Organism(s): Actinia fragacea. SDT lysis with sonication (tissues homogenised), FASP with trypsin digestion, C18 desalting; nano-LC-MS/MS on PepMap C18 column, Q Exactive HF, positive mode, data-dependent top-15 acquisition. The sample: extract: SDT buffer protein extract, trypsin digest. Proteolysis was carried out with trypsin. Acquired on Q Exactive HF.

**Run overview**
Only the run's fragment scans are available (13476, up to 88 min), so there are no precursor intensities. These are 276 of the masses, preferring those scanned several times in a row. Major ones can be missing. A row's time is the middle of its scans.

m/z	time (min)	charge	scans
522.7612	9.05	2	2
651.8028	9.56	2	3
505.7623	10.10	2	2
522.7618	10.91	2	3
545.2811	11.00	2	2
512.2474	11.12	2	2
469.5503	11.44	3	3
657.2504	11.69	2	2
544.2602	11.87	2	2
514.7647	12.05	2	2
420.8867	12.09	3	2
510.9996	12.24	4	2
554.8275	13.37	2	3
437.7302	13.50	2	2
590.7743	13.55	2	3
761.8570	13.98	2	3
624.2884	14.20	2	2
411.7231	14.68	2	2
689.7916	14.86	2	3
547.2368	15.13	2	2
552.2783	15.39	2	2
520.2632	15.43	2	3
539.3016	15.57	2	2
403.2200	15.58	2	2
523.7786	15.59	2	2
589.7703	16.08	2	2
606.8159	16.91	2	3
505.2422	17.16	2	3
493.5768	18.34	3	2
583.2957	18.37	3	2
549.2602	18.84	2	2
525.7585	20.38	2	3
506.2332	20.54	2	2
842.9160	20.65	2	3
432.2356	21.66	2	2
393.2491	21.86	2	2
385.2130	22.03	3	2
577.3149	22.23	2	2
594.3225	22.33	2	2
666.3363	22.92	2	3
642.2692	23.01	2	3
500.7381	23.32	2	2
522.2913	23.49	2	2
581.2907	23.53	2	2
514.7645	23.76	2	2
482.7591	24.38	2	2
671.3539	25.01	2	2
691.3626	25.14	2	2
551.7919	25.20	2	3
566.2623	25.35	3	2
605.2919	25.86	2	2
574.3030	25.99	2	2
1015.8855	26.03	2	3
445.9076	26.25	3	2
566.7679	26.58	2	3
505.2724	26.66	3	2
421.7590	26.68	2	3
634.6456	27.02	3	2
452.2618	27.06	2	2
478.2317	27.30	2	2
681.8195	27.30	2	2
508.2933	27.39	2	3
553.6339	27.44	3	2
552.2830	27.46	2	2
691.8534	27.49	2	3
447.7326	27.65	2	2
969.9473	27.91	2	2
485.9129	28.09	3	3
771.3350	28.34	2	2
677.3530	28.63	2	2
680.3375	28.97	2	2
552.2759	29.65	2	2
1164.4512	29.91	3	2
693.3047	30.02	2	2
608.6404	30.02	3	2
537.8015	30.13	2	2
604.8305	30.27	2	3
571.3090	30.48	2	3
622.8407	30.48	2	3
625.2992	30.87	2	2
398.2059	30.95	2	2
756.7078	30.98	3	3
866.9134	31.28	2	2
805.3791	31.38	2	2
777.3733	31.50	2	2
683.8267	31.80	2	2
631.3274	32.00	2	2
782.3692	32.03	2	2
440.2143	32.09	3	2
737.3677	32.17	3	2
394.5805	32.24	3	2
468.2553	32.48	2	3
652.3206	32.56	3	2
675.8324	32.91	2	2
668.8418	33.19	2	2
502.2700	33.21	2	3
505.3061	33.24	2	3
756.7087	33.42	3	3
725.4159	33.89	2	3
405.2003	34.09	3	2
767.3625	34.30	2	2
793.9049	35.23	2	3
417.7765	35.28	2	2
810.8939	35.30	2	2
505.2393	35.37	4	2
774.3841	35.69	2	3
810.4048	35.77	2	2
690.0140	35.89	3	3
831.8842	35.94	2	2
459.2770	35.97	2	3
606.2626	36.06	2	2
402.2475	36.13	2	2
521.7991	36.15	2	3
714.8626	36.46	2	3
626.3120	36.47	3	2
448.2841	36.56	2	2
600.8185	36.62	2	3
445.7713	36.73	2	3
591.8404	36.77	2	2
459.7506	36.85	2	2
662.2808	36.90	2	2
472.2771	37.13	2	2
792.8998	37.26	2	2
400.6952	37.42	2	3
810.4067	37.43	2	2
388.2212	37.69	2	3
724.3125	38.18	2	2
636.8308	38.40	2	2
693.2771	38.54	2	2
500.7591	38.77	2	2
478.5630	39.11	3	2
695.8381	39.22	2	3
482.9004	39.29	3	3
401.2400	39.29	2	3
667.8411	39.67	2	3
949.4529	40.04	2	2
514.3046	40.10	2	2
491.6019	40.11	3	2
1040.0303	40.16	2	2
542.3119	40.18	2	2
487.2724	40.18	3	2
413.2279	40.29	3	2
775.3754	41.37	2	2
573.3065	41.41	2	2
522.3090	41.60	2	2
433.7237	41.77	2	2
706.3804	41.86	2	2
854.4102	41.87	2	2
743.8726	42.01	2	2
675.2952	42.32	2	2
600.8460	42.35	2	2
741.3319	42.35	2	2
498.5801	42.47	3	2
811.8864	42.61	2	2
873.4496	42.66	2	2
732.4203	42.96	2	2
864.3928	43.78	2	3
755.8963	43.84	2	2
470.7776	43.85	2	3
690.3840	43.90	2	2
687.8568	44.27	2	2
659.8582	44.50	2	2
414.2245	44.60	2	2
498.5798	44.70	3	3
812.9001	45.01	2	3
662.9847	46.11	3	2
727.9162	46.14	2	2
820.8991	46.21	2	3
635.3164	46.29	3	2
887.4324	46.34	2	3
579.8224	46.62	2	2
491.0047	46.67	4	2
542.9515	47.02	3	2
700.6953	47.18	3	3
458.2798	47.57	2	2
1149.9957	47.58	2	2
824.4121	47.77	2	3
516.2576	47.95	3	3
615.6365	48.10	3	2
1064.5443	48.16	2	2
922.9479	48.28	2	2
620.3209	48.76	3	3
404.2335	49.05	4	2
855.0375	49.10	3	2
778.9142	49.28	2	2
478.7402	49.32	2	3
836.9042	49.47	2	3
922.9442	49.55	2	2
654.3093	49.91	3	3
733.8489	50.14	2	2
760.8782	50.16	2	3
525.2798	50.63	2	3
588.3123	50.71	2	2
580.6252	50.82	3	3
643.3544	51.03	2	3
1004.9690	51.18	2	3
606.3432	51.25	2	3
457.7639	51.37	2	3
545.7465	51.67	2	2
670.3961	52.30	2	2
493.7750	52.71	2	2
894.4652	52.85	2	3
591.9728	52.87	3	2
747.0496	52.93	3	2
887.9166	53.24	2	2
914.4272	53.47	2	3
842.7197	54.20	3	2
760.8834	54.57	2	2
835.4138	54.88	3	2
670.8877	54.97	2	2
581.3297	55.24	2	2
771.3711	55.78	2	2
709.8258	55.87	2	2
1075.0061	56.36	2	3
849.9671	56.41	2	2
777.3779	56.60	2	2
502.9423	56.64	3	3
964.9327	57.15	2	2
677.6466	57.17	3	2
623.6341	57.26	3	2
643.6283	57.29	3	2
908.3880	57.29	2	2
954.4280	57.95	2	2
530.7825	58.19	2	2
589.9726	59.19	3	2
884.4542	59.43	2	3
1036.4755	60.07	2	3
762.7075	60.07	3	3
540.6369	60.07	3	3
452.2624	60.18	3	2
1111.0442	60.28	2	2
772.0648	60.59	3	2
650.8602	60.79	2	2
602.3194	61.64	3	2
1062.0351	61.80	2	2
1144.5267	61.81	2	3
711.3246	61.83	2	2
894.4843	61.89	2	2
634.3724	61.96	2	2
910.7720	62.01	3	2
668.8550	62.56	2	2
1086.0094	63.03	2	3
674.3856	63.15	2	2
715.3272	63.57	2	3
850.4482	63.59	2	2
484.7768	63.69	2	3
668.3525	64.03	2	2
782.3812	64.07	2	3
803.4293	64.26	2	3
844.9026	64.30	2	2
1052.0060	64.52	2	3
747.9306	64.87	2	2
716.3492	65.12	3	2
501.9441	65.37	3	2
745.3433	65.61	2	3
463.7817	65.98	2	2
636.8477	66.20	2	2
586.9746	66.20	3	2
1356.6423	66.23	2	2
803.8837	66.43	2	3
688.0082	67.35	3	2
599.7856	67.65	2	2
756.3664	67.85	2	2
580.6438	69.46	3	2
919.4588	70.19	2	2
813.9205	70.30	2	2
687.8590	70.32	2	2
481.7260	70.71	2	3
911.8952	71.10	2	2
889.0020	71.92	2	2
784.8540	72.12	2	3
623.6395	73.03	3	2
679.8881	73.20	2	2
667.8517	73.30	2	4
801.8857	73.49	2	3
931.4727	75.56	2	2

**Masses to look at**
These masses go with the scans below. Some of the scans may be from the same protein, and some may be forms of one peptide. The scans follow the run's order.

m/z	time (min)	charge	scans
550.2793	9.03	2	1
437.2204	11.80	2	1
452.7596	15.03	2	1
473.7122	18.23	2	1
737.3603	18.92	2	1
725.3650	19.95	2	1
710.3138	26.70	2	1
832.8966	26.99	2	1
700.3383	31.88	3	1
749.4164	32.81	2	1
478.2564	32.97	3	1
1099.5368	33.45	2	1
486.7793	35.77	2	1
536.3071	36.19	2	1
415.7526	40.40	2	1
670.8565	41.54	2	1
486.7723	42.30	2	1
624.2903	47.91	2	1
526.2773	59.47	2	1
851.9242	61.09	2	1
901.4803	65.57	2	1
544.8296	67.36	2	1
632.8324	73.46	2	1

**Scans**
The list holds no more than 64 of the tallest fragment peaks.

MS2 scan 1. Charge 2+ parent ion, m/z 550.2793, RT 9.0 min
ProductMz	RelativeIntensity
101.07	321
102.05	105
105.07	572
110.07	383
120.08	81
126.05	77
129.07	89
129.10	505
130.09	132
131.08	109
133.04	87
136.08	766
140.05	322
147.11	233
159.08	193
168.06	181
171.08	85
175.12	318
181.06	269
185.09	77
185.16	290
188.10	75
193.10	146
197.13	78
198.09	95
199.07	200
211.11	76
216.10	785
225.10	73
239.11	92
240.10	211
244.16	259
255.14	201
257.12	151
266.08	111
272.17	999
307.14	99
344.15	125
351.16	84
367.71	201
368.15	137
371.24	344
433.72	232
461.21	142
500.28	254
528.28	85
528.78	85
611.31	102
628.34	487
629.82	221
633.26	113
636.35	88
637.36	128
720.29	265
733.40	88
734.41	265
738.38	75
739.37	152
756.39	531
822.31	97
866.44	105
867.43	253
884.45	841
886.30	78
Assignments: {"175.12": "y1 +R", "272.17": "y2 +P", "371.24": "y3 +V", "500.28": "y4 +E", "628.34": "y5 +Q", "756.39": "y6 +Q", "884.45": "y7 +Q", "216.10": "b2 +SQ", "344.15": "b3 +Q", "255.14": "y2-NH3", "611.31": "y5-NH3", "738.38": "y6-H2O", "739.37": "y6-NH3", "866.44": "y7-H2O", "867.43": "y7-NH3", "433.72": "y7-H2O++", "198.09": "b2-H2O", "199.07": "b2-NH3", "188.10": "a2", "197.13": "internal VP", "257.12": "internal QQ", "101.07": "immonium Q", "102.05": "immonium E"}
Interpretation: SQQQQEVPR
Match confidence: almost certain, 99%
Source protein: Transcription elongation regulator 1-like (LOC116308607, A0A6P8J5J5, Actinia tenebrosa)

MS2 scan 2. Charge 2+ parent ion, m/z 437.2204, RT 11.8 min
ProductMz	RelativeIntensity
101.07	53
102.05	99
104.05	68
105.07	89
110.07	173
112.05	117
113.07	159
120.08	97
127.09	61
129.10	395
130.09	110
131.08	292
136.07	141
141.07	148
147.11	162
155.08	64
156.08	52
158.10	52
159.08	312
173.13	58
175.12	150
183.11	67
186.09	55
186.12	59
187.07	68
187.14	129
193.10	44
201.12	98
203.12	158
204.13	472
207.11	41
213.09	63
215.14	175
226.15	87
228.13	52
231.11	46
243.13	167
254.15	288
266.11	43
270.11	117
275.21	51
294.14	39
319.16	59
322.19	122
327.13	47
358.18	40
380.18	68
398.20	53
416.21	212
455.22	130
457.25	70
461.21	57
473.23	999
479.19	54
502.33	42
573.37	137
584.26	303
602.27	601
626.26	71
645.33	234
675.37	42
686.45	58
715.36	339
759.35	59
Assignments: {"147.11": "y1 +K", "204.13": "y2 +G", "319.16": "y3 +D", "416.21": "y4 +P", "473.23": "y5 +G", "129.10": "y1-H2O", "130.09": "y1-NH3", "186.12": "y2-H2O", "398.20": "y4-H2O", "455.22": "y5-H2O", "201.12": "a2", "270.11": "internal GPD", "327.13": "internal GPDG", "102.05": "immonium E"}
Interpretation: VEATGPDGK
Match confidence: highly likely, 95%
Source protein: Filamin-A-like (LOC116303125, A0A6P8IN39, Actinia tenebrosa)

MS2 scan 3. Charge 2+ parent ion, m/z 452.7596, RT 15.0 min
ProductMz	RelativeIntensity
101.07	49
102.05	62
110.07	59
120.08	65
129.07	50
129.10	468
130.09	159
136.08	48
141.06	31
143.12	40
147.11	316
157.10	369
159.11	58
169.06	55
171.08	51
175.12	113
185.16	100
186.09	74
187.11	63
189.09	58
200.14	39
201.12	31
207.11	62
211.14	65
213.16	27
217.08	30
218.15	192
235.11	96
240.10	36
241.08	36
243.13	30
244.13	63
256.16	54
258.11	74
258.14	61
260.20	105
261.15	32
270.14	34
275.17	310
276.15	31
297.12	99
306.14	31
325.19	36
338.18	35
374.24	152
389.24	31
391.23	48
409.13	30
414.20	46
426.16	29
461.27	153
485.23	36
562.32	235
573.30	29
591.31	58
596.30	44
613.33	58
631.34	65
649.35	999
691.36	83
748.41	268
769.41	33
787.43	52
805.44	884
Assignments: {"147.11": "y1 +K", "218.15": "y2 +A", "275.17": "y3 +G", "374.24": "y4 +V", "461.27": "y5 +S", "562.32": "y6 +T", "649.35": "y7 +S", "748.41": "y8 +V", "805.44": "y9 +G", "157.10": "b2 +VG", "256.16": "b3 +V", "130.09": "y1-NH3", "200.14": "y2-H2O", "201.12": "y2-NH3", "258.14": "y3-NH3", "631.34": "y7-H2O", "787.43": "y9-H2O", "325.19": "b4-H2O", "129.10": "a2", "101.07": "internal GA-CO", "129.07": "internal GA", "159.11": "internal VS-CO", "171.08": "internal ST-H2O", "187.11": "internal VS", "189.09": "internal ST", "244.13": "internal GVS"}
Interpretation: VGVSTSVGAK
Match confidence: almost certain, 99%
Source protein: Uncharacterized protein LOC116287466 (LOC116287466, A0A6P8H327, Actinia tenebrosa)

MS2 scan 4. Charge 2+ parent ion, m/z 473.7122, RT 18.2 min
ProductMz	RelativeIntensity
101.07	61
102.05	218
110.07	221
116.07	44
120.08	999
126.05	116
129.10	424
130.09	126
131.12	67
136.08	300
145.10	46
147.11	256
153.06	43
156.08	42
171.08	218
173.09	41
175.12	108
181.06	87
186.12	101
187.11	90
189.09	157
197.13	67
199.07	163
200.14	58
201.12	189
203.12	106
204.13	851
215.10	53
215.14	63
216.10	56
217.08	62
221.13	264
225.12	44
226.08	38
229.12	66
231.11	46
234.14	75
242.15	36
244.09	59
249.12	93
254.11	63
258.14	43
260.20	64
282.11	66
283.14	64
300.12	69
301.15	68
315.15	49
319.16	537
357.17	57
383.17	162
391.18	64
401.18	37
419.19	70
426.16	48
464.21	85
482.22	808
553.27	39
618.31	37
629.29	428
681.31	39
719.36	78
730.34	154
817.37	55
Assignments: {"147.11": "y1 +K", "204.13": "y2 +G", "319.16": "y3 +D", "482.22": "y4 +Y", "629.29": "y5 +F", "315.15": "y5++", "730.34": "y6 +T", "817.37": "y7 +S", "217.08": "b2 +ES", "129.10": "y1-H2O", "130.09": "y1-NH3", "186.12": "y2-H2O", "187.11": "y2-NH3", "301.15": "y3-H2O", "464.21": "y4-H2O", "199.07": "b2-H2O", "300.12": "b3-H2O", "102.05": "a1", "189.09": "a2", "221.13": "internal TF-CO", "231.11": "internal TF-H2O", "249.12": "internal TF", "426.16": "internal FYD", "120.08": "immonium F", "136.08": "immonium Y"}
Interpretation: ESTFYDGK
Match confidence: almost certain, 99%
Source protein: S-methyl-5'-thioadenosine phosphorylase (LOC116299159, A0A6P8I522, Actinia tenebrosa)

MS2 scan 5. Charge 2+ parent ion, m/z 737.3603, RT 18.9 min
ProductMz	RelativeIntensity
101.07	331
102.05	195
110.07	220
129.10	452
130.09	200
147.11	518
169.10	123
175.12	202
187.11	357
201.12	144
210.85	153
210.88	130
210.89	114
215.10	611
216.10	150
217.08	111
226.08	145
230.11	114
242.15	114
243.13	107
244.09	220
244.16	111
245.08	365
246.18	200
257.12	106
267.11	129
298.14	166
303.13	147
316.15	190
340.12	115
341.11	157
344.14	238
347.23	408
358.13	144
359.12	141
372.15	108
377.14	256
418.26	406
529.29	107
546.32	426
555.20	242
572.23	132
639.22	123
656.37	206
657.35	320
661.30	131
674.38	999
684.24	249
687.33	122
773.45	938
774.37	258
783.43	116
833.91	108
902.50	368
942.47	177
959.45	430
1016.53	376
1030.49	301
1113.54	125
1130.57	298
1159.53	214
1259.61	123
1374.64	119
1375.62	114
Assignments: {"147.11": "y1 +K", "246.18": "y2 +V", "347.23": "y3 +T", "418.26": "y4 +A", "546.32": "y5 +Q", "674.38": "y6 +Q", "773.45": "y7 +V", "902.50": "y8 +E", "1016.53": "y9 +N", "1130.57": "y10 +N", "1259.61": "y11 +E", "1374.64": "y12 +D", "215.10": "b2 +VD", "344.14": "b3 +E", "572.23": "b5 +NN", "129.10": "y1-H2O", "130.09": "y1-NH3", "529.29": "y5-NH3", "656.37": "y6-H2O", "657.35": "y6-NH3", "1113.54": "y10-NH3", "555.20": "b5-NH3", "684.24": "b6-NH3", "187.11": "a2", "316.15": "a3", "201.12": "internal TV", "216.10": "internal EN-CO", "217.08": "internal DE-CO", "226.08": "internal EN-H2O", "244.09": "internal EN", "245.08": "internal DE", "257.12": "internal QQ", "340.12": "internal ENN-H2O", "341.11": "internal DEN-H2O", "358.13": "internal ENN", "359.12": "internal DEN", "101.07": "immonium Q", "102.05": "immonium E"}
Interpretation: VDENNEVQQATVK
Match confidence: almost certain, 99%
Source protein: NudC domain-containing protein 1 (LOC116296445, A0A6P8I5Q9, Actinia tenebrosa)

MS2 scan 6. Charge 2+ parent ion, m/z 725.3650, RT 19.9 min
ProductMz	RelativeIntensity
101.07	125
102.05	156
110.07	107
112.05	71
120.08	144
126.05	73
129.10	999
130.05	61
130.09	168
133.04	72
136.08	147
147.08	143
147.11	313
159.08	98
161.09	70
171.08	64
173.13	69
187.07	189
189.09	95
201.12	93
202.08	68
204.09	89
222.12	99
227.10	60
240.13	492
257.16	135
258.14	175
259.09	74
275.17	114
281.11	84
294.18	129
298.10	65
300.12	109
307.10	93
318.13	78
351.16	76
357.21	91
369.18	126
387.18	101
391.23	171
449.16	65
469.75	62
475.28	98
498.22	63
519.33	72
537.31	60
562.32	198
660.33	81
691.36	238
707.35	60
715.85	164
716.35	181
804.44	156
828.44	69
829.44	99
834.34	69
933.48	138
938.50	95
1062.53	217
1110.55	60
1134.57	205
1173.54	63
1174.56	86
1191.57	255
Assignments: {"147.11": "y1 +K", "275.17": "y2 +Q", "475.28": "y4 +SL", "562.32": "y5 +S", "691.36": "y6 +E", "804.44": "y7 +L", "933.48": "y8 +E", "1062.53": "y9 +E", "1191.57": "y10 +E", "660.33": "y11++ +K", "258.14": "b2 +EK", "387.18": "b3 +E", "129.10": "y1-H2O", "130.09": "y1-NH3", "257.16": "y2-H2O", "1173.54": "y10-H2O", "240.13": "b2-H2O", "369.18": "b3-H2O", "498.22": "b4-H2O", "102.05": "a1", "715.85": "precursor-H2O++", "716.35": "precursor-NH3++", "173.13": "internal SL-CO", "201.12": "internal SL", "259.09": "internal EE", "101.07": "immonium Q"}
Interpretation: EKEEELESSLQK isolated at M+1
Match confidence: almost certain, 99%
Source protein: non-specific serine/threonine protein kinase (LOC116295783, A0A6P8I447, Actinia tenebrosa)

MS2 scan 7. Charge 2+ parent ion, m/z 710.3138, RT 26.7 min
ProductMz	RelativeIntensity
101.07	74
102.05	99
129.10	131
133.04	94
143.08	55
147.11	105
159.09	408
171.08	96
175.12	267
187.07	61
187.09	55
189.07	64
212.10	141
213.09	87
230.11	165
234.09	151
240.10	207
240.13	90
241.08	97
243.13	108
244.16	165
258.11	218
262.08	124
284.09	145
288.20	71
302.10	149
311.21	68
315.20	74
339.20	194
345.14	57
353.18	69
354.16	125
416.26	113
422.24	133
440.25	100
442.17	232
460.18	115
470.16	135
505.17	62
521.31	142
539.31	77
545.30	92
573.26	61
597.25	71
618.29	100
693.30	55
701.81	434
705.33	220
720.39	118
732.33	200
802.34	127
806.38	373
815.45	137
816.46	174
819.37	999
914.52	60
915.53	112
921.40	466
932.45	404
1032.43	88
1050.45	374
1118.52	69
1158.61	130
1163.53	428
Assignments: {"175.12": "y1 +R", "618.29": "y5", "732.33": "y6 +N", "819.37": "y7 +S", "932.45": "y8 +L", "1118.52": "y9 +W", "187.07": "b2 +EG", "302.10": "b3 +D", "802.34": "b7", "284.09": "b3-H2O", "470.16": "b4-H2O", "102.05": "a1", "101.07": "immonium Q", "159.09": "immonium W"}
Interpretation: EGDWLSNNNSQR
Match confidence: almost certain, 99%
Source protein: Death-associated protein kinase 3-like (LOC116288077, A0A6P8H5A6, Actinia tenebrosa)

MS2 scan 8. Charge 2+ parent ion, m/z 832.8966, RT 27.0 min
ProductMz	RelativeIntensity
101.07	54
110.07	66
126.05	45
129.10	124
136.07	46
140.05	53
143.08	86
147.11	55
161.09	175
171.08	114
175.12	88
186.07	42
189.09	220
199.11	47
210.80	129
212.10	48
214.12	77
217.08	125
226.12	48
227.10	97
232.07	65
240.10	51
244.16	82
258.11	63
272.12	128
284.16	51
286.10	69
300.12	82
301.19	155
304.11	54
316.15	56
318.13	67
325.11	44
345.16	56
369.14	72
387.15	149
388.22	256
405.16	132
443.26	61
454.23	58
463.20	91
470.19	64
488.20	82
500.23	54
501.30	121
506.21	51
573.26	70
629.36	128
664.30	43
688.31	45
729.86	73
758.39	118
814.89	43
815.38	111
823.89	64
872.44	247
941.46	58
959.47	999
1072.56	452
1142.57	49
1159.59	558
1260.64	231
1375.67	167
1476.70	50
Assignments: {"147.11": "y1 +K", "244.16": "y2 +P", "301.19": "y3 +G", "388.22": "y4 +S", "501.30": "y5 +L", "629.36": "y6 +Q", "758.39": "y7 +E", "872.44": "y8 +N", "959.47": "y9 +S", "1072.56": "y10 +L", "1159.59": "y11 +S", "1260.64": "y12 +T", "1375.67": "y13 +D", "1476.70": "y14 +T", "189.09": "b2 +TS", "405.16": "b4 +TD", "506.21": "b5 +T", "129.10": "y1-H2O", "284.16": "y3-NH3", "941.46": "y9-H2O", "1142.57": "y11-NH3", "729.86": "y14-H2O++", "171.08": "b2-H2O", "272.12": "b3-H2O", "387.15": "b4-H2O", "488.20": "b5-H2O", "688.31": "b7-H2O", "161.09": "a2", "823.89": "precursor-H2O++", "217.08": "internal TD", "240.10": "internal EQ-H2O", "258.11": "internal EQ", "286.10": "internal STD-H2O", "300.12": "internal TDT-H2O", "304.11": "internal STD", "318.13": "internal TDT", "101.07": "immonium Q"}
Interpretation: TSTDTSLSNEQLSGPK
Match confidence: highly likely, 90%
Source protein: SR-related and CTD-associated factor 4-like (LOC116305297, A0A6P8IVC0, Actinia tenebrosa)

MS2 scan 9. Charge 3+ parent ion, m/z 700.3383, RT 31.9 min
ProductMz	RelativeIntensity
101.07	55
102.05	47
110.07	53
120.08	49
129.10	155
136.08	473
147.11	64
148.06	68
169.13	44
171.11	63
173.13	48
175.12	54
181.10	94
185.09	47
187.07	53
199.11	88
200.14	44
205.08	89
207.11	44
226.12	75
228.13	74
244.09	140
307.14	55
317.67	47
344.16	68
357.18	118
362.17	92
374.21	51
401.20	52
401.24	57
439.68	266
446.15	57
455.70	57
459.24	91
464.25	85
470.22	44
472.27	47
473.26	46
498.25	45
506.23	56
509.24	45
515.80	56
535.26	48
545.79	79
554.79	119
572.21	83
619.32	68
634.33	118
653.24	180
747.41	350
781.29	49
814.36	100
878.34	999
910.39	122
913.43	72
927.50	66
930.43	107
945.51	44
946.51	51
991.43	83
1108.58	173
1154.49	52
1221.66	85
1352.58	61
Assignments: {"147.11": "y1 +K", "307.14": "y2 +C[+57.0215]", "653.24": "y5 +C[+57.0215]GE", "781.29": "y6 +Q", "878.34": "y7 +P", "439.68": "y7++", "991.43": "y8 +I", "1154.49": "y9 +Y", "1352.58": "y11 +PT", "535.26": "b5", "634.33": "b6 +V", "317.67": "b6++", "747.41": "b7 +I", "374.21": "b7++", "945.51": "b9 +PT", "473.26": "b9++", "1108.58": "b10 +Y", "554.79": "b10++", "1221.66": "b11 +I", "129.10": "y1-H2O", "927.50": "b9-H2O", "464.25": "b9-H2O++", "545.79": "b10-H2O++", "171.11": "internal PT-CO", "181.10": "internal PT-H2O", "187.07": "internal GE", "199.11": "internal PT", "226.12": "internal PQ", "344.16": "internal PTY-H2O", "362.17": "internal PTY", "506.23": "internal PGDHV", "572.21": "internal PQC[+57.0215]GE", "619.32": "internal PGDHVI", "101.07": "immonium Q", "102.05": "immonium E", "110.07": "immonium H", "136.08": "immonium Y", "946.51": "b9 13C"}
Interpretation: KPGDHVIPTYIPQC[+57.0215]GEC[+57.0215]K
Match confidence: almost certain, 99%
Source protein: S-(hydroxymethyl)glutathione dehydrogenase (LOC116288230, A0A6P8HDZ0, Actinia tenebrosa)

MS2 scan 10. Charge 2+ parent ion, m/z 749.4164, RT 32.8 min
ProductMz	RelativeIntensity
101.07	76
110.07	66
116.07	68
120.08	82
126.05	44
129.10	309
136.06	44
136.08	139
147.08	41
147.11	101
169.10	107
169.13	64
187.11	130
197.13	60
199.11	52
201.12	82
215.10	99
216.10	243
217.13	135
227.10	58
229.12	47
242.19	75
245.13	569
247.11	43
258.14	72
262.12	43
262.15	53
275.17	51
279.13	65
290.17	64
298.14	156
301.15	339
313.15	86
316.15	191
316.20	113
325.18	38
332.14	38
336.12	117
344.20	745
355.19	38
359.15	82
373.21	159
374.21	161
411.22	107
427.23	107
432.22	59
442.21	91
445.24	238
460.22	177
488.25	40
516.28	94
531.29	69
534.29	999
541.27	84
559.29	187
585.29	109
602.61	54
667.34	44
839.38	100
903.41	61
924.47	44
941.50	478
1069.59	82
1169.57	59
Assignments: {"147.11": "y1 +K", "275.17": "y2 +Q", "941.50": "y8", "1069.59": "y9 +K", "215.10": "b2 +DV", "316.15": "b3 +T", "129.10": "y1-H2O", "258.14": "y2-NH3", "924.47": "y8-NH3", "298.14": "b3-H2O", "411.22": "b4-H2O", "187.11": "a2", "101.07": "immonium Q"}
Interpretation: DVTLKPNLNEVQK
Match confidence: almost certain, 99%
Source protein: isopentenyl-diphosphate Delta-isomerase (LOC116302803, A0A6P8IMK7, Actinia tenebrosa)

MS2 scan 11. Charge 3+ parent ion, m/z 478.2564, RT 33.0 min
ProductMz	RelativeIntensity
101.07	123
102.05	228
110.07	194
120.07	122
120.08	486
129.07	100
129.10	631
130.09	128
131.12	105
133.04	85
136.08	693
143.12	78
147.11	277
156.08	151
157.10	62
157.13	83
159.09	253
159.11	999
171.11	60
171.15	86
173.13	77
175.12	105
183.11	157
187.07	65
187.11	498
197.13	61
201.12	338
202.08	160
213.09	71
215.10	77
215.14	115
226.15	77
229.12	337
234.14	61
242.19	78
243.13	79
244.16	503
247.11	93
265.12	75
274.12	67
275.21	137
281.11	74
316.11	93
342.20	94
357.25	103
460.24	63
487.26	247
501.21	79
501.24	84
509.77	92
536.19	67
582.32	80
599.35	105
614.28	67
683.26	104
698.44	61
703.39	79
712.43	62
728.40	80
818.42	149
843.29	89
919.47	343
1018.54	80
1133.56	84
Assignments: {"147.11": "y1 +K", "275.21": "y2 +K", "703.39": "y6", "818.42": "y7 +D", "919.47": "y8 +T", "460.24": "y8++", "1018.54": "y9 +V", "509.77": "y9++", "1133.56": "y10 +D", "187.11": "b2 +SV", "129.10": "y1-H2O", "130.09": "y1-NH3", "159.11": "a2", "102.05": "immonium E"}
Interpretation: SVLDVTDDEAIKK
Match confidence: almost certain, 99%
Source protein: Dehydrogenase/reductase SDR family member 6 (LOC116290964, A0A6P8HG57, Actinia tenebrosa)

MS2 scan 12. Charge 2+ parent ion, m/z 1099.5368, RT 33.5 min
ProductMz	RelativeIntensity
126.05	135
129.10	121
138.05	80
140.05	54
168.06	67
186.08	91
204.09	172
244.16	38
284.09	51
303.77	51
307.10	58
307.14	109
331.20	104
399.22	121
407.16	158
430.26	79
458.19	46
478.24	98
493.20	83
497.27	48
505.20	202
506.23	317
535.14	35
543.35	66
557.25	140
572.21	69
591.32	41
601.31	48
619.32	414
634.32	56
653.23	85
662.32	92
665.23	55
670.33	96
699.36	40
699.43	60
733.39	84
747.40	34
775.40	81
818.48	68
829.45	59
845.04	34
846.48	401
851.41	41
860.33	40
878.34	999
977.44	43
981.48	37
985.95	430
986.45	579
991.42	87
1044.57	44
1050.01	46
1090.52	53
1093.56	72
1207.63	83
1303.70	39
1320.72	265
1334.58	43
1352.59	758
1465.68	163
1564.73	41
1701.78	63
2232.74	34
Compared with scan 9, this peptide measures about 99.07 Da heavier. Shared peaks include that scan's y2, y5, y7, y8 and y11. Shifted by that mass: scan 9's b5 to 634.32 (b6 here), b6 to 733.39 (b7 here), b7 to 846.48 (b8 here), b9 to 1044.57 (b10 here), b10 to 1207.63 (b11 here).
Assignments: {"307.14": "y2 +C[+57.0215]K", "493.20": "y4 +GE", "653.23": "y5 +C[+57.0215]", "878.34": "y7 +PQ", "991.42": "y8 +I", "1352.59": "y11 +PTY", "1465.68": "y12 +I", "1564.73": "y13 +V", "1701.78": "y14 +H", "851.41": "y14++", "985.95": "y17++ +PGD", "1050.01": "y18++ +K", "497.27": "b5", "634.32": "b6 +H", "733.39": "b7 +V", "846.48": "b8 +I", "1044.57": "b10 +PT", "1207.63": "b11 +Y", "1320.72": "b12 +I", "129.10": "y1-H2O", "860.33": "y7-H2O", "1334.58": "y11-H2O", "977.44": "y17-NH3++", "829.45": "b8-NH3", "1303.70": "b12-NH3", "818.48": "a8", "1090.52": "precursor-H2O++", "407.16": "internal PGDH", "506.23": "internal PGDHV", "572.21": "internal PQC[+57.0215]GE", "619.32": "internal PGDHVI", "986.45": "y17++ 13C"}
Interpretation: VKPGDHVIPTYIPQC[+57.0215]GEC[+57.0215]K
Match confidence: almost certain, 99%
Source protein: S-(hydroxymethyl)glutathione dehydrogenase (LOC116288230, A0A6P8HDZ0, Actinia tenebrosa)

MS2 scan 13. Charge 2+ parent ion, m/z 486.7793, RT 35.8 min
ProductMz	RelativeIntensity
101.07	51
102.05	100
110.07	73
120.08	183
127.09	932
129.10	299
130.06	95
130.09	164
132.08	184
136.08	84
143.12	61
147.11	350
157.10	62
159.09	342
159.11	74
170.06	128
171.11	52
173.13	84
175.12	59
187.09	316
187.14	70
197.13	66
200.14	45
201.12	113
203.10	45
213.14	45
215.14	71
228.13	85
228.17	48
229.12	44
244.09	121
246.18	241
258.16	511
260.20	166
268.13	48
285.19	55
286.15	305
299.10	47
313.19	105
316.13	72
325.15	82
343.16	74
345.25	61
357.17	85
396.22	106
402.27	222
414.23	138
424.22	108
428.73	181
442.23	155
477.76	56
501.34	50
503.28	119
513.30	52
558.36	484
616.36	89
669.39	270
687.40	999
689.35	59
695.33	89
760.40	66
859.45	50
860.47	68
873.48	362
Assignments: {"147.11": "y1 +K", "246.18": "y2 +V", "345.25": "y3 +V", "402.27": "y4 +G", "501.34": "y5 +V", "558.36": "y6 +G", "687.40": "y7 +E", "873.48": "y8 +W", "286.15": "b2 +VW", "129.10": "y1-H2O", "130.09": "y1-NH3", "228.17": "y2-H2O", "669.39": "y7-H2O", "428.73": "y8-NH3++", "258.16": "a2", "157.10": "internal GV", "313.19": "internal GVGV", "316.13": "internal WE", "343.16": "internal EGVG", "102.05": "immonium E", "159.09": "immonium W"}
Interpretation: VWEGVGVVK
Match confidence: almost certain, 99%
Source protein: Nucleoside diphosphate kinase (LOC116297553, A0A6P8IAB7, Actinia tenebrosa)

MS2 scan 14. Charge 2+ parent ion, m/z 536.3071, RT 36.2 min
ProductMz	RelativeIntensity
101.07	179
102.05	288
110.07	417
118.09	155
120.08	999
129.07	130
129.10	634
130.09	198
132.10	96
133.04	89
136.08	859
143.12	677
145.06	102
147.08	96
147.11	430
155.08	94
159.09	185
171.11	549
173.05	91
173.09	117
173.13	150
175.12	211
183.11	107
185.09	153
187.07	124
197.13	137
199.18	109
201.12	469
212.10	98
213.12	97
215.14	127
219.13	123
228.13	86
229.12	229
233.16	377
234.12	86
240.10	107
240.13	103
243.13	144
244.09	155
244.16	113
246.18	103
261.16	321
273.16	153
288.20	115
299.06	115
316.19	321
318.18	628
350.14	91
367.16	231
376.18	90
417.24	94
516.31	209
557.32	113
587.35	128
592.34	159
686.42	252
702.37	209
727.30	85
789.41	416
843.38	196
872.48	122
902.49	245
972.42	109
Assignments: nothing assigned
Interpretation: unassigned

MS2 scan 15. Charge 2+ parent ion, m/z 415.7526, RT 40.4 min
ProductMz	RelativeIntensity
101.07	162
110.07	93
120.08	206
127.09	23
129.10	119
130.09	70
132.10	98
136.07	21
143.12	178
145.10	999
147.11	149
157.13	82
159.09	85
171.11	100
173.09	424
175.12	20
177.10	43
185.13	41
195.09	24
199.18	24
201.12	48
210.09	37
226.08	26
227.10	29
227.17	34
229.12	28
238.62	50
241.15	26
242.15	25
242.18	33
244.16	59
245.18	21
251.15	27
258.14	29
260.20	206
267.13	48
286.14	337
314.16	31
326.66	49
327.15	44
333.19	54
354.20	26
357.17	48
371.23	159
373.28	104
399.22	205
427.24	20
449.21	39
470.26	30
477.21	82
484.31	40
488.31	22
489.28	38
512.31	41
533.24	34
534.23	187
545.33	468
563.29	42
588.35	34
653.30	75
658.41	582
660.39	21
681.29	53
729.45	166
Assignments: {"147.11": "y1 +K", "260.20": "y2 +L", "373.28": "y3 +I", "488.31": "y4 +D", "545.33": "y5 +G", "658.41": "y6 +I", "729.45": "y7 +A", "173.09": "b2 +TA", "129.10": "y1-H2O", "130.09": "y1-NH3", "242.18": "y2-H2O", "145.10": "a2", "143.12": "internal IG-CO", "157.13": "internal AI-CO", "171.11": "internal IG", "185.13": "internal AI", "199.18": "internal IL-CO", "201.12": "internal DI-CO", "227.17": "internal IL", "229.12": "internal DI", "242.15": "internal AIG", "286.14": "internal IGD", "357.17": "internal AIGD", "399.22": "internal IGDI"}
Interpretation: TAIGDILK
Match confidence: almost certain, 99%
Source protein: Upstream activation factor subunit spp27-like (LOC116303548, A0A6P8IQ06, Actinia tenebrosa)

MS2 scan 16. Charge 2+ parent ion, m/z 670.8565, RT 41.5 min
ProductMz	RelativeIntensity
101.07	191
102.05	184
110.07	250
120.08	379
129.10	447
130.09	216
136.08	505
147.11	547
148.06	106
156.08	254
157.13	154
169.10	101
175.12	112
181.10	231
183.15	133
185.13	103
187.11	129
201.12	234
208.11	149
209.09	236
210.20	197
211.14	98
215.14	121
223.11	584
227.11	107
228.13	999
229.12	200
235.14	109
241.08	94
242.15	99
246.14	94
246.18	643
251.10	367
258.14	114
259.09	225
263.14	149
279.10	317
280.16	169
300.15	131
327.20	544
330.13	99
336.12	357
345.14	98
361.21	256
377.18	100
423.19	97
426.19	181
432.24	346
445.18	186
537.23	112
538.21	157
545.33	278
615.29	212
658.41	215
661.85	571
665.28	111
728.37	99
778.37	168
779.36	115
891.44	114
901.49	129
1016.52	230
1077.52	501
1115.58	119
Assignments: {"147.11": "y1 +K", "246.18": "y2 +V", "361.21": "y3 +D", "432.24": "y4 +A", "545.33": "y5 +I", "658.41": "y6 +I", "901.49": "y8 +DQ", "1016.52": "y9 +D", "1115.58": "y10 +V", "129.10": "y1-H2O", "130.09": "y1-NH3", "208.11": "b2-H2O", "209.09": "b2-NH3", "423.19": "b4-NH3", "537.23": "b5-H2O", "538.21": "b5-NH3", "665.28": "b6-H2O", "778.37": "b7-H2O", "779.36": "b7-NH3", "1077.52": "b10-H2O", "101.07": "a1", "661.85": "precursor-H2O++", "300.15": "internal IAD", "330.13": "internal VDD"}
Interpretation: QPVDDQIIADVK
Match confidence: almost certain, 99%
Source protein: COMM domain-containing protein 7-like (LOC116295787, A0A6P8I3T3, Actinia tenebrosa)

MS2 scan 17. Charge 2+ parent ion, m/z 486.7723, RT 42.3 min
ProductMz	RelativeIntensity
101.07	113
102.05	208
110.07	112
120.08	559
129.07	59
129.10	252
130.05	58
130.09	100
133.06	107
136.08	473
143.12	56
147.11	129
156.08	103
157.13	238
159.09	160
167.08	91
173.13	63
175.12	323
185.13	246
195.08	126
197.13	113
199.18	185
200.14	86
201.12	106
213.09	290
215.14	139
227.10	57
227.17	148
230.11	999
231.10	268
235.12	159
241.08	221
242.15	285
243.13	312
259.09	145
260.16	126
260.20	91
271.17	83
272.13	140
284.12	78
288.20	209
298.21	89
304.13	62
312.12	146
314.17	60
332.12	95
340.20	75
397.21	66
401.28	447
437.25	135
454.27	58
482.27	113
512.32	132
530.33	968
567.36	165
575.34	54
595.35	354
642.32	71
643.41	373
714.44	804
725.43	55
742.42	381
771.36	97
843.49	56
Assignments: {"175.12": "y1 +R", "288.20": "y2 +L", "401.28": "y3 +I", "530.33": "y4 +E", "643.41": "y5 +L", "843.49": "y7 +EA", "259.09": "b2 +EE", "271.17": "y2-NH3", "512.32": "y4-H2O", "241.08": "b2-H2O", "312.12": "b3-H2O", "102.05": "a1", "231.10": "a2", "314.17": "internal EAL"}
Interpretation: EEALEILR
Match confidence: almost certain, 99%
Source protein: Mitochondrial enolase superfamily member 1 (LOC116297186, A0A6P8HXY0, Actinia tenebrosa)

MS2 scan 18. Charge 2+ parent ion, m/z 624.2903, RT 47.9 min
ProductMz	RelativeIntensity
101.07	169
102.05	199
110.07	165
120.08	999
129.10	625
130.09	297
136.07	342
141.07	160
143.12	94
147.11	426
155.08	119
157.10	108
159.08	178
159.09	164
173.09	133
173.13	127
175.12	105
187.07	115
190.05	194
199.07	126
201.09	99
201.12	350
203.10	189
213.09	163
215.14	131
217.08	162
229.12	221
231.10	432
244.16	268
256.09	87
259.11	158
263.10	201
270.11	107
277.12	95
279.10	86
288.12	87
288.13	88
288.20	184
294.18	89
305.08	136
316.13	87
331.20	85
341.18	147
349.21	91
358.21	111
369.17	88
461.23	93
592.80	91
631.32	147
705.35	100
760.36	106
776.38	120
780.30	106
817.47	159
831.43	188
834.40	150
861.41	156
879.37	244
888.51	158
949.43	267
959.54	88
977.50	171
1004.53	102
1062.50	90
Assignments: {"147.11": "y1 +K", "244.16": "y2 +P", "358.21": "y3 +N", "631.32": "y5 +C[+57.0215]L", "760.36": "y6 +E", "861.41": "y7 +T", "259.11": "b2 +[-17.0265]-QF", "316.13": "b3 +G", "129.10": "y1-H2O", "130.09": "y1-NH3", "341.18": "y3-NH3", "288.13": "a3", "101.07": "immonium Q", "102.05": "immonium E", "120.08": "immonium F"}
Interpretation: [-17.0265]-QFGATEC[+57.0215]LNPK
Match confidence: almost certain, 99%
Source protein: S-(hydroxymethyl)glutathione dehydrogenase (LOC116288230, A0A6P8HDZ0, Actinia tenebrosa)

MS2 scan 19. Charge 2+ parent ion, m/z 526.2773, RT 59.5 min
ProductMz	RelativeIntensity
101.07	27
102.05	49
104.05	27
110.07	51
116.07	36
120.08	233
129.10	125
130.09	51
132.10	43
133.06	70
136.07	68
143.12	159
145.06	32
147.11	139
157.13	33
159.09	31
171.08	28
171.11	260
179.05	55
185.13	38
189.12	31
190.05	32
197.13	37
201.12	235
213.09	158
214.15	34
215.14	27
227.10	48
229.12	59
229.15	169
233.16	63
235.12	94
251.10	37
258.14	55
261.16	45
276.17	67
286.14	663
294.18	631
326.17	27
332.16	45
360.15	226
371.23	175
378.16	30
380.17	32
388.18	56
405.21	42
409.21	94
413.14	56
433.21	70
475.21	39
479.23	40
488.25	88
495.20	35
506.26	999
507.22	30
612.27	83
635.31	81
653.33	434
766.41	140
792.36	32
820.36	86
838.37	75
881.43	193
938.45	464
Assignments: {"147.11": "y1 +K", "294.18": "y2 +F", "409.21": "y3 +D", "506.26": "y4 +P", "653.33": "y5 +F", "766.41": "y6 +I", "881.43": "y7 +D", "938.45": "y8 +G", "171.11": "b2 +LG", "286.14": "b3 +D", "129.10": "y1-H2O", "130.09": "y1-NH3", "276.17": "y2-H2O", "488.25": "y4-H2O", "635.31": "y5-H2O", "143.12": "a2", "258.14": "a3", "201.12": "internal DI-CO", "213.09": "internal PD", "229.12": "internal DI", "233.16": "internal IF-CO", "261.16": "internal IF", "360.15": "internal FPD", "433.21": "internal GDIF", "507.22": "internal FPDF", "120.08": "immonium F"}
Interpretation: LGDIFPDFK
Match confidence: almost certain, 99%
Source protein: Peroxiredoxin-6-like (LOC116304834, A0A6P8IU89, Actinia tenebrosa)

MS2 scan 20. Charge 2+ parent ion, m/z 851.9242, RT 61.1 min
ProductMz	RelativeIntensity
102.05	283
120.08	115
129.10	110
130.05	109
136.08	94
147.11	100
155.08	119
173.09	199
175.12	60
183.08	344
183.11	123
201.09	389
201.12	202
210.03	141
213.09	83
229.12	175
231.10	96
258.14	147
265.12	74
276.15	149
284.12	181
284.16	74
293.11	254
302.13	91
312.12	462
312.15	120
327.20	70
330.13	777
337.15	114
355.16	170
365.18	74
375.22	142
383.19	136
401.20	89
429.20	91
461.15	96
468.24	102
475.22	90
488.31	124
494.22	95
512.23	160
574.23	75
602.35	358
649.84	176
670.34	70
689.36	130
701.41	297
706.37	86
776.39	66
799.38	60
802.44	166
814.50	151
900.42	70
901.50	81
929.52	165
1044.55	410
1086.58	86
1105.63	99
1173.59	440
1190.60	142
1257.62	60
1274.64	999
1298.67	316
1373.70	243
Assignments: {"147.11": "y1 +K", "276.15": "y2 +E", "375.22": "y3 +V", "488.31": "y4 +L", "602.35": "y5 +N", "701.41": "y6 +V", "814.50": "y7 +I", "929.52": "y8 +D", "1044.55": "y9 +D", "1173.59": "y10 +E", "1274.64": "y11 +T", "1373.70": "y12 +V", "201.09": "b2 +EA", "330.13": "b3 +E", "429.20": "b4 +V", "129.10": "y1-H2O", "258.14": "y2-H2O", "1257.62": "y11-NH3", "183.08": "b2-H2O", "312.12": "b3-H2O", "512.23": "b5-H2O", "102.05": "a1", "173.09": "a2", "302.13": "a3", "401.20": "a4", "183.11": "internal VT-H2O", "201.12": "internal VT", "213.09": "internal TE-H2O", "229.12": "internal EV", "231.10": "internal TE", "327.20": "internal IVN", "461.15": "internal TEDD"}
Interpretation: EAEVTEDDIVNLVEK
Match confidence: almost certain, 99%
Source protein: Phosducin-like protein 3 (LOC116290070, A0A6P8HBB9, Actinia tenebrosa)

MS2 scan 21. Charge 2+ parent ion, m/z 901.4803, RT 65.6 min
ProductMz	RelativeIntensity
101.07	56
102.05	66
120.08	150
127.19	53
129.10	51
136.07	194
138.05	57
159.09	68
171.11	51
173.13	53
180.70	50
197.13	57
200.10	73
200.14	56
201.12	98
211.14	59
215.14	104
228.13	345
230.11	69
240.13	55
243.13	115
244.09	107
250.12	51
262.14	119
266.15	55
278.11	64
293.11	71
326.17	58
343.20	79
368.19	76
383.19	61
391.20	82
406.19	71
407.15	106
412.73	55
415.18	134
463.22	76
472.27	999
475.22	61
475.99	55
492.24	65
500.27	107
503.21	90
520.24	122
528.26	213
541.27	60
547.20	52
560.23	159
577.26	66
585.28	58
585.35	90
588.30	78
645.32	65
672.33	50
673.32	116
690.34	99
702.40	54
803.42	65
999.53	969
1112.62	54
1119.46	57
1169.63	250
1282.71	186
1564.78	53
Assignments: {"262.14": "y2 +DK", "472.27": "y4 +PL", "585.35": "y5 +I", "999.53": "y9", "500.27": "y9++", "1112.62": "y10 +I", "1169.63": "y11 +G", "1282.71": "y12 +L", "228.13": "b2 +LN", "391.20": "b3 +Y", "520.24": "b4 +E", "690.34": "b6 +LG", "803.42": "b7 +I", "129.10": "y1-H2O", "503.21": "b4-NH3", "672.33": "b6-H2O", "673.32": "b6-NH3", "200.14": "a2", "492.24": "a4", "171.11": "internal LG", "211.14": "internal IP", "215.14": "internal EL-CO", "243.13": "internal EL", "250.12": "internal NY-CO", "278.11": "internal NY", "293.11": "internal YE", "326.17": "internal PLD", "406.19": "internal YEL", "407.15": "internal NYE", "415.18": "internal PTSE", "463.22": "internal YELG", "528.26": "internal PTSEI", "102.05": "immonium E", "136.07": "immonium Y"}
Interpretation: LNYELGIPTSEIPLDK
Match confidence: almost certain, 99%
Source protein: isopentenyl-diphosphate Delta-isomerase (LOC116302803, A0A6P8IMK7, Actinia tenebrosa)

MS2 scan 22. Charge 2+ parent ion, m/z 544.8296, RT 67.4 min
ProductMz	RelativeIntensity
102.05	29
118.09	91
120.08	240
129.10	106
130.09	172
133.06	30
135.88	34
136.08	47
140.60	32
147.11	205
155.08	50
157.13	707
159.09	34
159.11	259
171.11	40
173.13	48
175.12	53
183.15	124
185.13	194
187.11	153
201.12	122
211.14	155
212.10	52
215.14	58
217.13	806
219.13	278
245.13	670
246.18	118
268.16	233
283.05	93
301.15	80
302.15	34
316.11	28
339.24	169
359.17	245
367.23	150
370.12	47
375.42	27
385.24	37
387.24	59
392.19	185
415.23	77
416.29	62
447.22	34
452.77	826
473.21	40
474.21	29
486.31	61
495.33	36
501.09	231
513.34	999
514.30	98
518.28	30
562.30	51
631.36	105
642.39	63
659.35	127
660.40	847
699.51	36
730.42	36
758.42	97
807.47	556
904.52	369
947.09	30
Assignments: {"147.11": "y1 +K", "246.18": "y2 +V", "416.29": "y4 +GL", "513.34": "y5 +P", "660.40": "y6 +F", "807.47": "y7 +F", "904.52": "y8 +P", "452.77": "y8++", "185.13": "b2 +AL", "129.10": "y1-H2O", "130.09": "y1-NH3", "157.13": "a2", "155.08": "internal PG", "171.11": "internal GL", "183.15": "internal LP-CO", "211.14": "internal LP", "217.13": "internal PF-CO", "245.13": "internal PF", "268.16": "internal PGL", "302.15": "internal FPG", "367.23": "internal PGLV", "392.19": "internal PFF", "415.23": "internal FPGL", "659.35": "internal PFFPGL", "120.08": "immonium F"}
Interpretation: ALPFFPGLVK
Match confidence: almost certain, 99%
Source protein: Nucleoside diphosphate kinase (LOC116297553, A0A6P8IAB7, Actinia tenebrosa)

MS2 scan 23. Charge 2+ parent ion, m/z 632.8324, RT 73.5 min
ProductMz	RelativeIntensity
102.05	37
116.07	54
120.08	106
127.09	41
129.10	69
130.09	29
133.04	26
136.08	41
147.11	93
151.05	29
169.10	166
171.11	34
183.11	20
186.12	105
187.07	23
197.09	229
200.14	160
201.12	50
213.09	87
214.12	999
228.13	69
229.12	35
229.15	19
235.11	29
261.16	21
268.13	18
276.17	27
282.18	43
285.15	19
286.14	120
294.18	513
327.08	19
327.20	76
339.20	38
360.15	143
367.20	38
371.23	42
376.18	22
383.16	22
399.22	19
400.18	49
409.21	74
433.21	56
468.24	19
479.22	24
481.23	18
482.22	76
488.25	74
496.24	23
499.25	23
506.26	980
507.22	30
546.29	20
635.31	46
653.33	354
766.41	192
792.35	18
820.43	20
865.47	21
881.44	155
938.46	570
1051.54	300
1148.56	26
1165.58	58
Compared with scan 19, the neutral mass is about 213.11 Da heavier. Recurring here: scan 19's y1, y2, y3, y4, y5, y6, y7 and y8. Shifted by that mass: scan 19's b3 to 499.25 (b5 here).
Assignments: {"147.11": "y1 +K", "294.18": "y2 +F", "409.21": "y3 +D", "506.26": "y4 +P", "653.33": "y5 +F", "766.41": "y6 +I", "881.44": "y7 +D", "938.46": "y8 +G", "1051.54": "y9 +L", "1165.58": "y10 +N", "214.12": "b2 +VN", "327.20": "b3 +L", "499.25": "b5 +GD", "129.10": "y1-H2O", "130.09": "y1-NH3", "276.17": "y2-H2O", "488.25": "y4-H2O", "635.31": "y5-H2O", "1148.56": "y10-NH3", "197.09": "b2-NH3", "367.20": "b4-NH3", "481.23": "b5-H2O", "482.22": "b5-NH3", "186.12": "a2", "171.11": "internal LG", "200.14": "internal NL-CO", "201.12": "internal DI-CO", "213.09": "internal PD", "228.13": "internal NL", "229.12": "internal DI", "261.16": "internal IF", "285.15": "internal NLG", "286.14": "internal LGD", "360.15": "internal FPD", "376.18": "internal DIF", "399.22": "internal LGDI", "400.18": "internal NLGD", "433.21": "internal GDIF", "507.22": "internal FPDF", "120.08": "immonium F"}
Interpretation: VNLGDIFPDFK
Match confidence: almost certain, 99%
Source protein: Peroxiredoxin-6-like (LOC116304834, A0A6P8IU89, Actinia tenebrosa)

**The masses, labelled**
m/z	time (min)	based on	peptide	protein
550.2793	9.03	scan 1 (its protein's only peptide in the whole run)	SQQQQEVPR	Transcription elongation regulator 1-like (A0A6P8J5J5) (rests on one peptide)
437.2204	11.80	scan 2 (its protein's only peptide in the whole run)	VEATGPDGK	Filamin-A-like (A0A6P8IN39) (rests on one peptide)
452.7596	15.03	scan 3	VGVSTSVGAK	Uncharacterized protein LOC116287466 (A0A6P8H327)
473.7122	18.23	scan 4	ESTFYDGK	S-methyl-5'-thioadenosine phosphorylase (A0A6P8I522)
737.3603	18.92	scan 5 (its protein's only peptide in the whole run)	VDENNEVQQATVK	NudC domain-containing protein 1 (A0A6P8I5Q9) (rests on one peptide)
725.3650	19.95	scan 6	EKEEELESSLQK isolated at M+1	non-specific serine/threonine protein kinase (A0A6P8I447)
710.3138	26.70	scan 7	EGDWLSNNNSQR	Death-associated protein kinase 3-like (A0A6P8H5A6)
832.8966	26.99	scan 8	TSTDTSLSNEQLSGPK	SR-related and CTD-associated factor 4-like (A0A6P8IVC0)
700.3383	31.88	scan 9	KPGDHVIPTYIPQC[+57.0215]GEC[+57.0215]K	S-(hydroxymethyl)glutathione dehydrogenase (A0A6P8HDZ0)
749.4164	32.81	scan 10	DVTLKPNLNEVQK	isopentenyl-diphosphate Delta-isomerase (A0A6P8IMK7)
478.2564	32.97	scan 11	SVLDVTDDEAIKK	Dehydrogenase/reductase SDR family member 6 (A0A6P8HG57)
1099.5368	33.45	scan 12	VKPGDHVIPTYIPQC[+57.0215]GEC[+57.0215]K	S-(hydroxymethyl)glutathione dehydrogenase (A0A6P8HDZ0)
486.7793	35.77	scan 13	VWEGVGVVK	Nucleoside diphosphate kinase (A0A6P8IAB7)
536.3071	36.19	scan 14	unassigned	-
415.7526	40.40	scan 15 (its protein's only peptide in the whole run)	TAIGDILK	Upstream activation factor subunit spp27-like (A0A6P8IQ06) (rests on one peptide)
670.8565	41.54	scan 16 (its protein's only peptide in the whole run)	QPVDDQIIADVK	COMM domain-containing protein 7-like (A0A6P8I3T3) (rests on one peptide)
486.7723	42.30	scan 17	EEALEILR	Mitochondrial enolase superfamily member 1 (A0A6P8HXY0)
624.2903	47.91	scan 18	[-17.0265]-QFGATEC[+57.0215]LNPK	S-(hydroxymethyl)glutathione dehydrogenase (A0A6P8HDZ0)
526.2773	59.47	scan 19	LGDIFPDFK	Peroxiredoxin-6-like (A0A6P8IU89)
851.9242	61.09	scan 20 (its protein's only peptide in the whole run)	EAEVTEDDIVNLVEK	Phosducin-like protein 3 (A0A6P8HBB9) (rests on one peptide)
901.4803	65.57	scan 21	LNYELGIPTSEIPLDK	isopentenyl-diphosphate Delta-isomerase (A0A6P8IMK7)
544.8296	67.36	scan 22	ALPFFPGLVK	Nucleoside diphosphate kinase (A0A6P8IAB7)
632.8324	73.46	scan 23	VNLGDIFPDFK	Peroxiredoxin-6-like (A0A6P8IU89)

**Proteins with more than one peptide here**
- Scans 9, 12 and 18: 3 peptides of S-(hydroxymethyl)glutathione dehydrogenase (LOC116288230, A0A6P8HDZ0, Actinia tenebrosa). These scans cover residues 86-104 and 237-247 of its 377 residues.
- Scans 10 and 21: 2 peptides of isopentenyl-diphosphate Delta-isomerase (LOC116302803, A0A6P8IMK7, Actinia tenebrosa). These scans cover residues 144-159 and 190-202 of its 261 residues.
- Scans 13 and 22: 2 peptides of Nucleoside diphosphate kinase (LOC116297553, A0A6P8IAB7, Actinia tenebrosa). These scans cover residues 138-147 and 158-166 of its 347 residues.
- Scans 19 and 23: 2 peptides of Peroxiredoxin-6-like (LOC116304834, A0A6P8IU89, Actinia tenebrosa). These scans cover residues 2-12 of its 218 residues.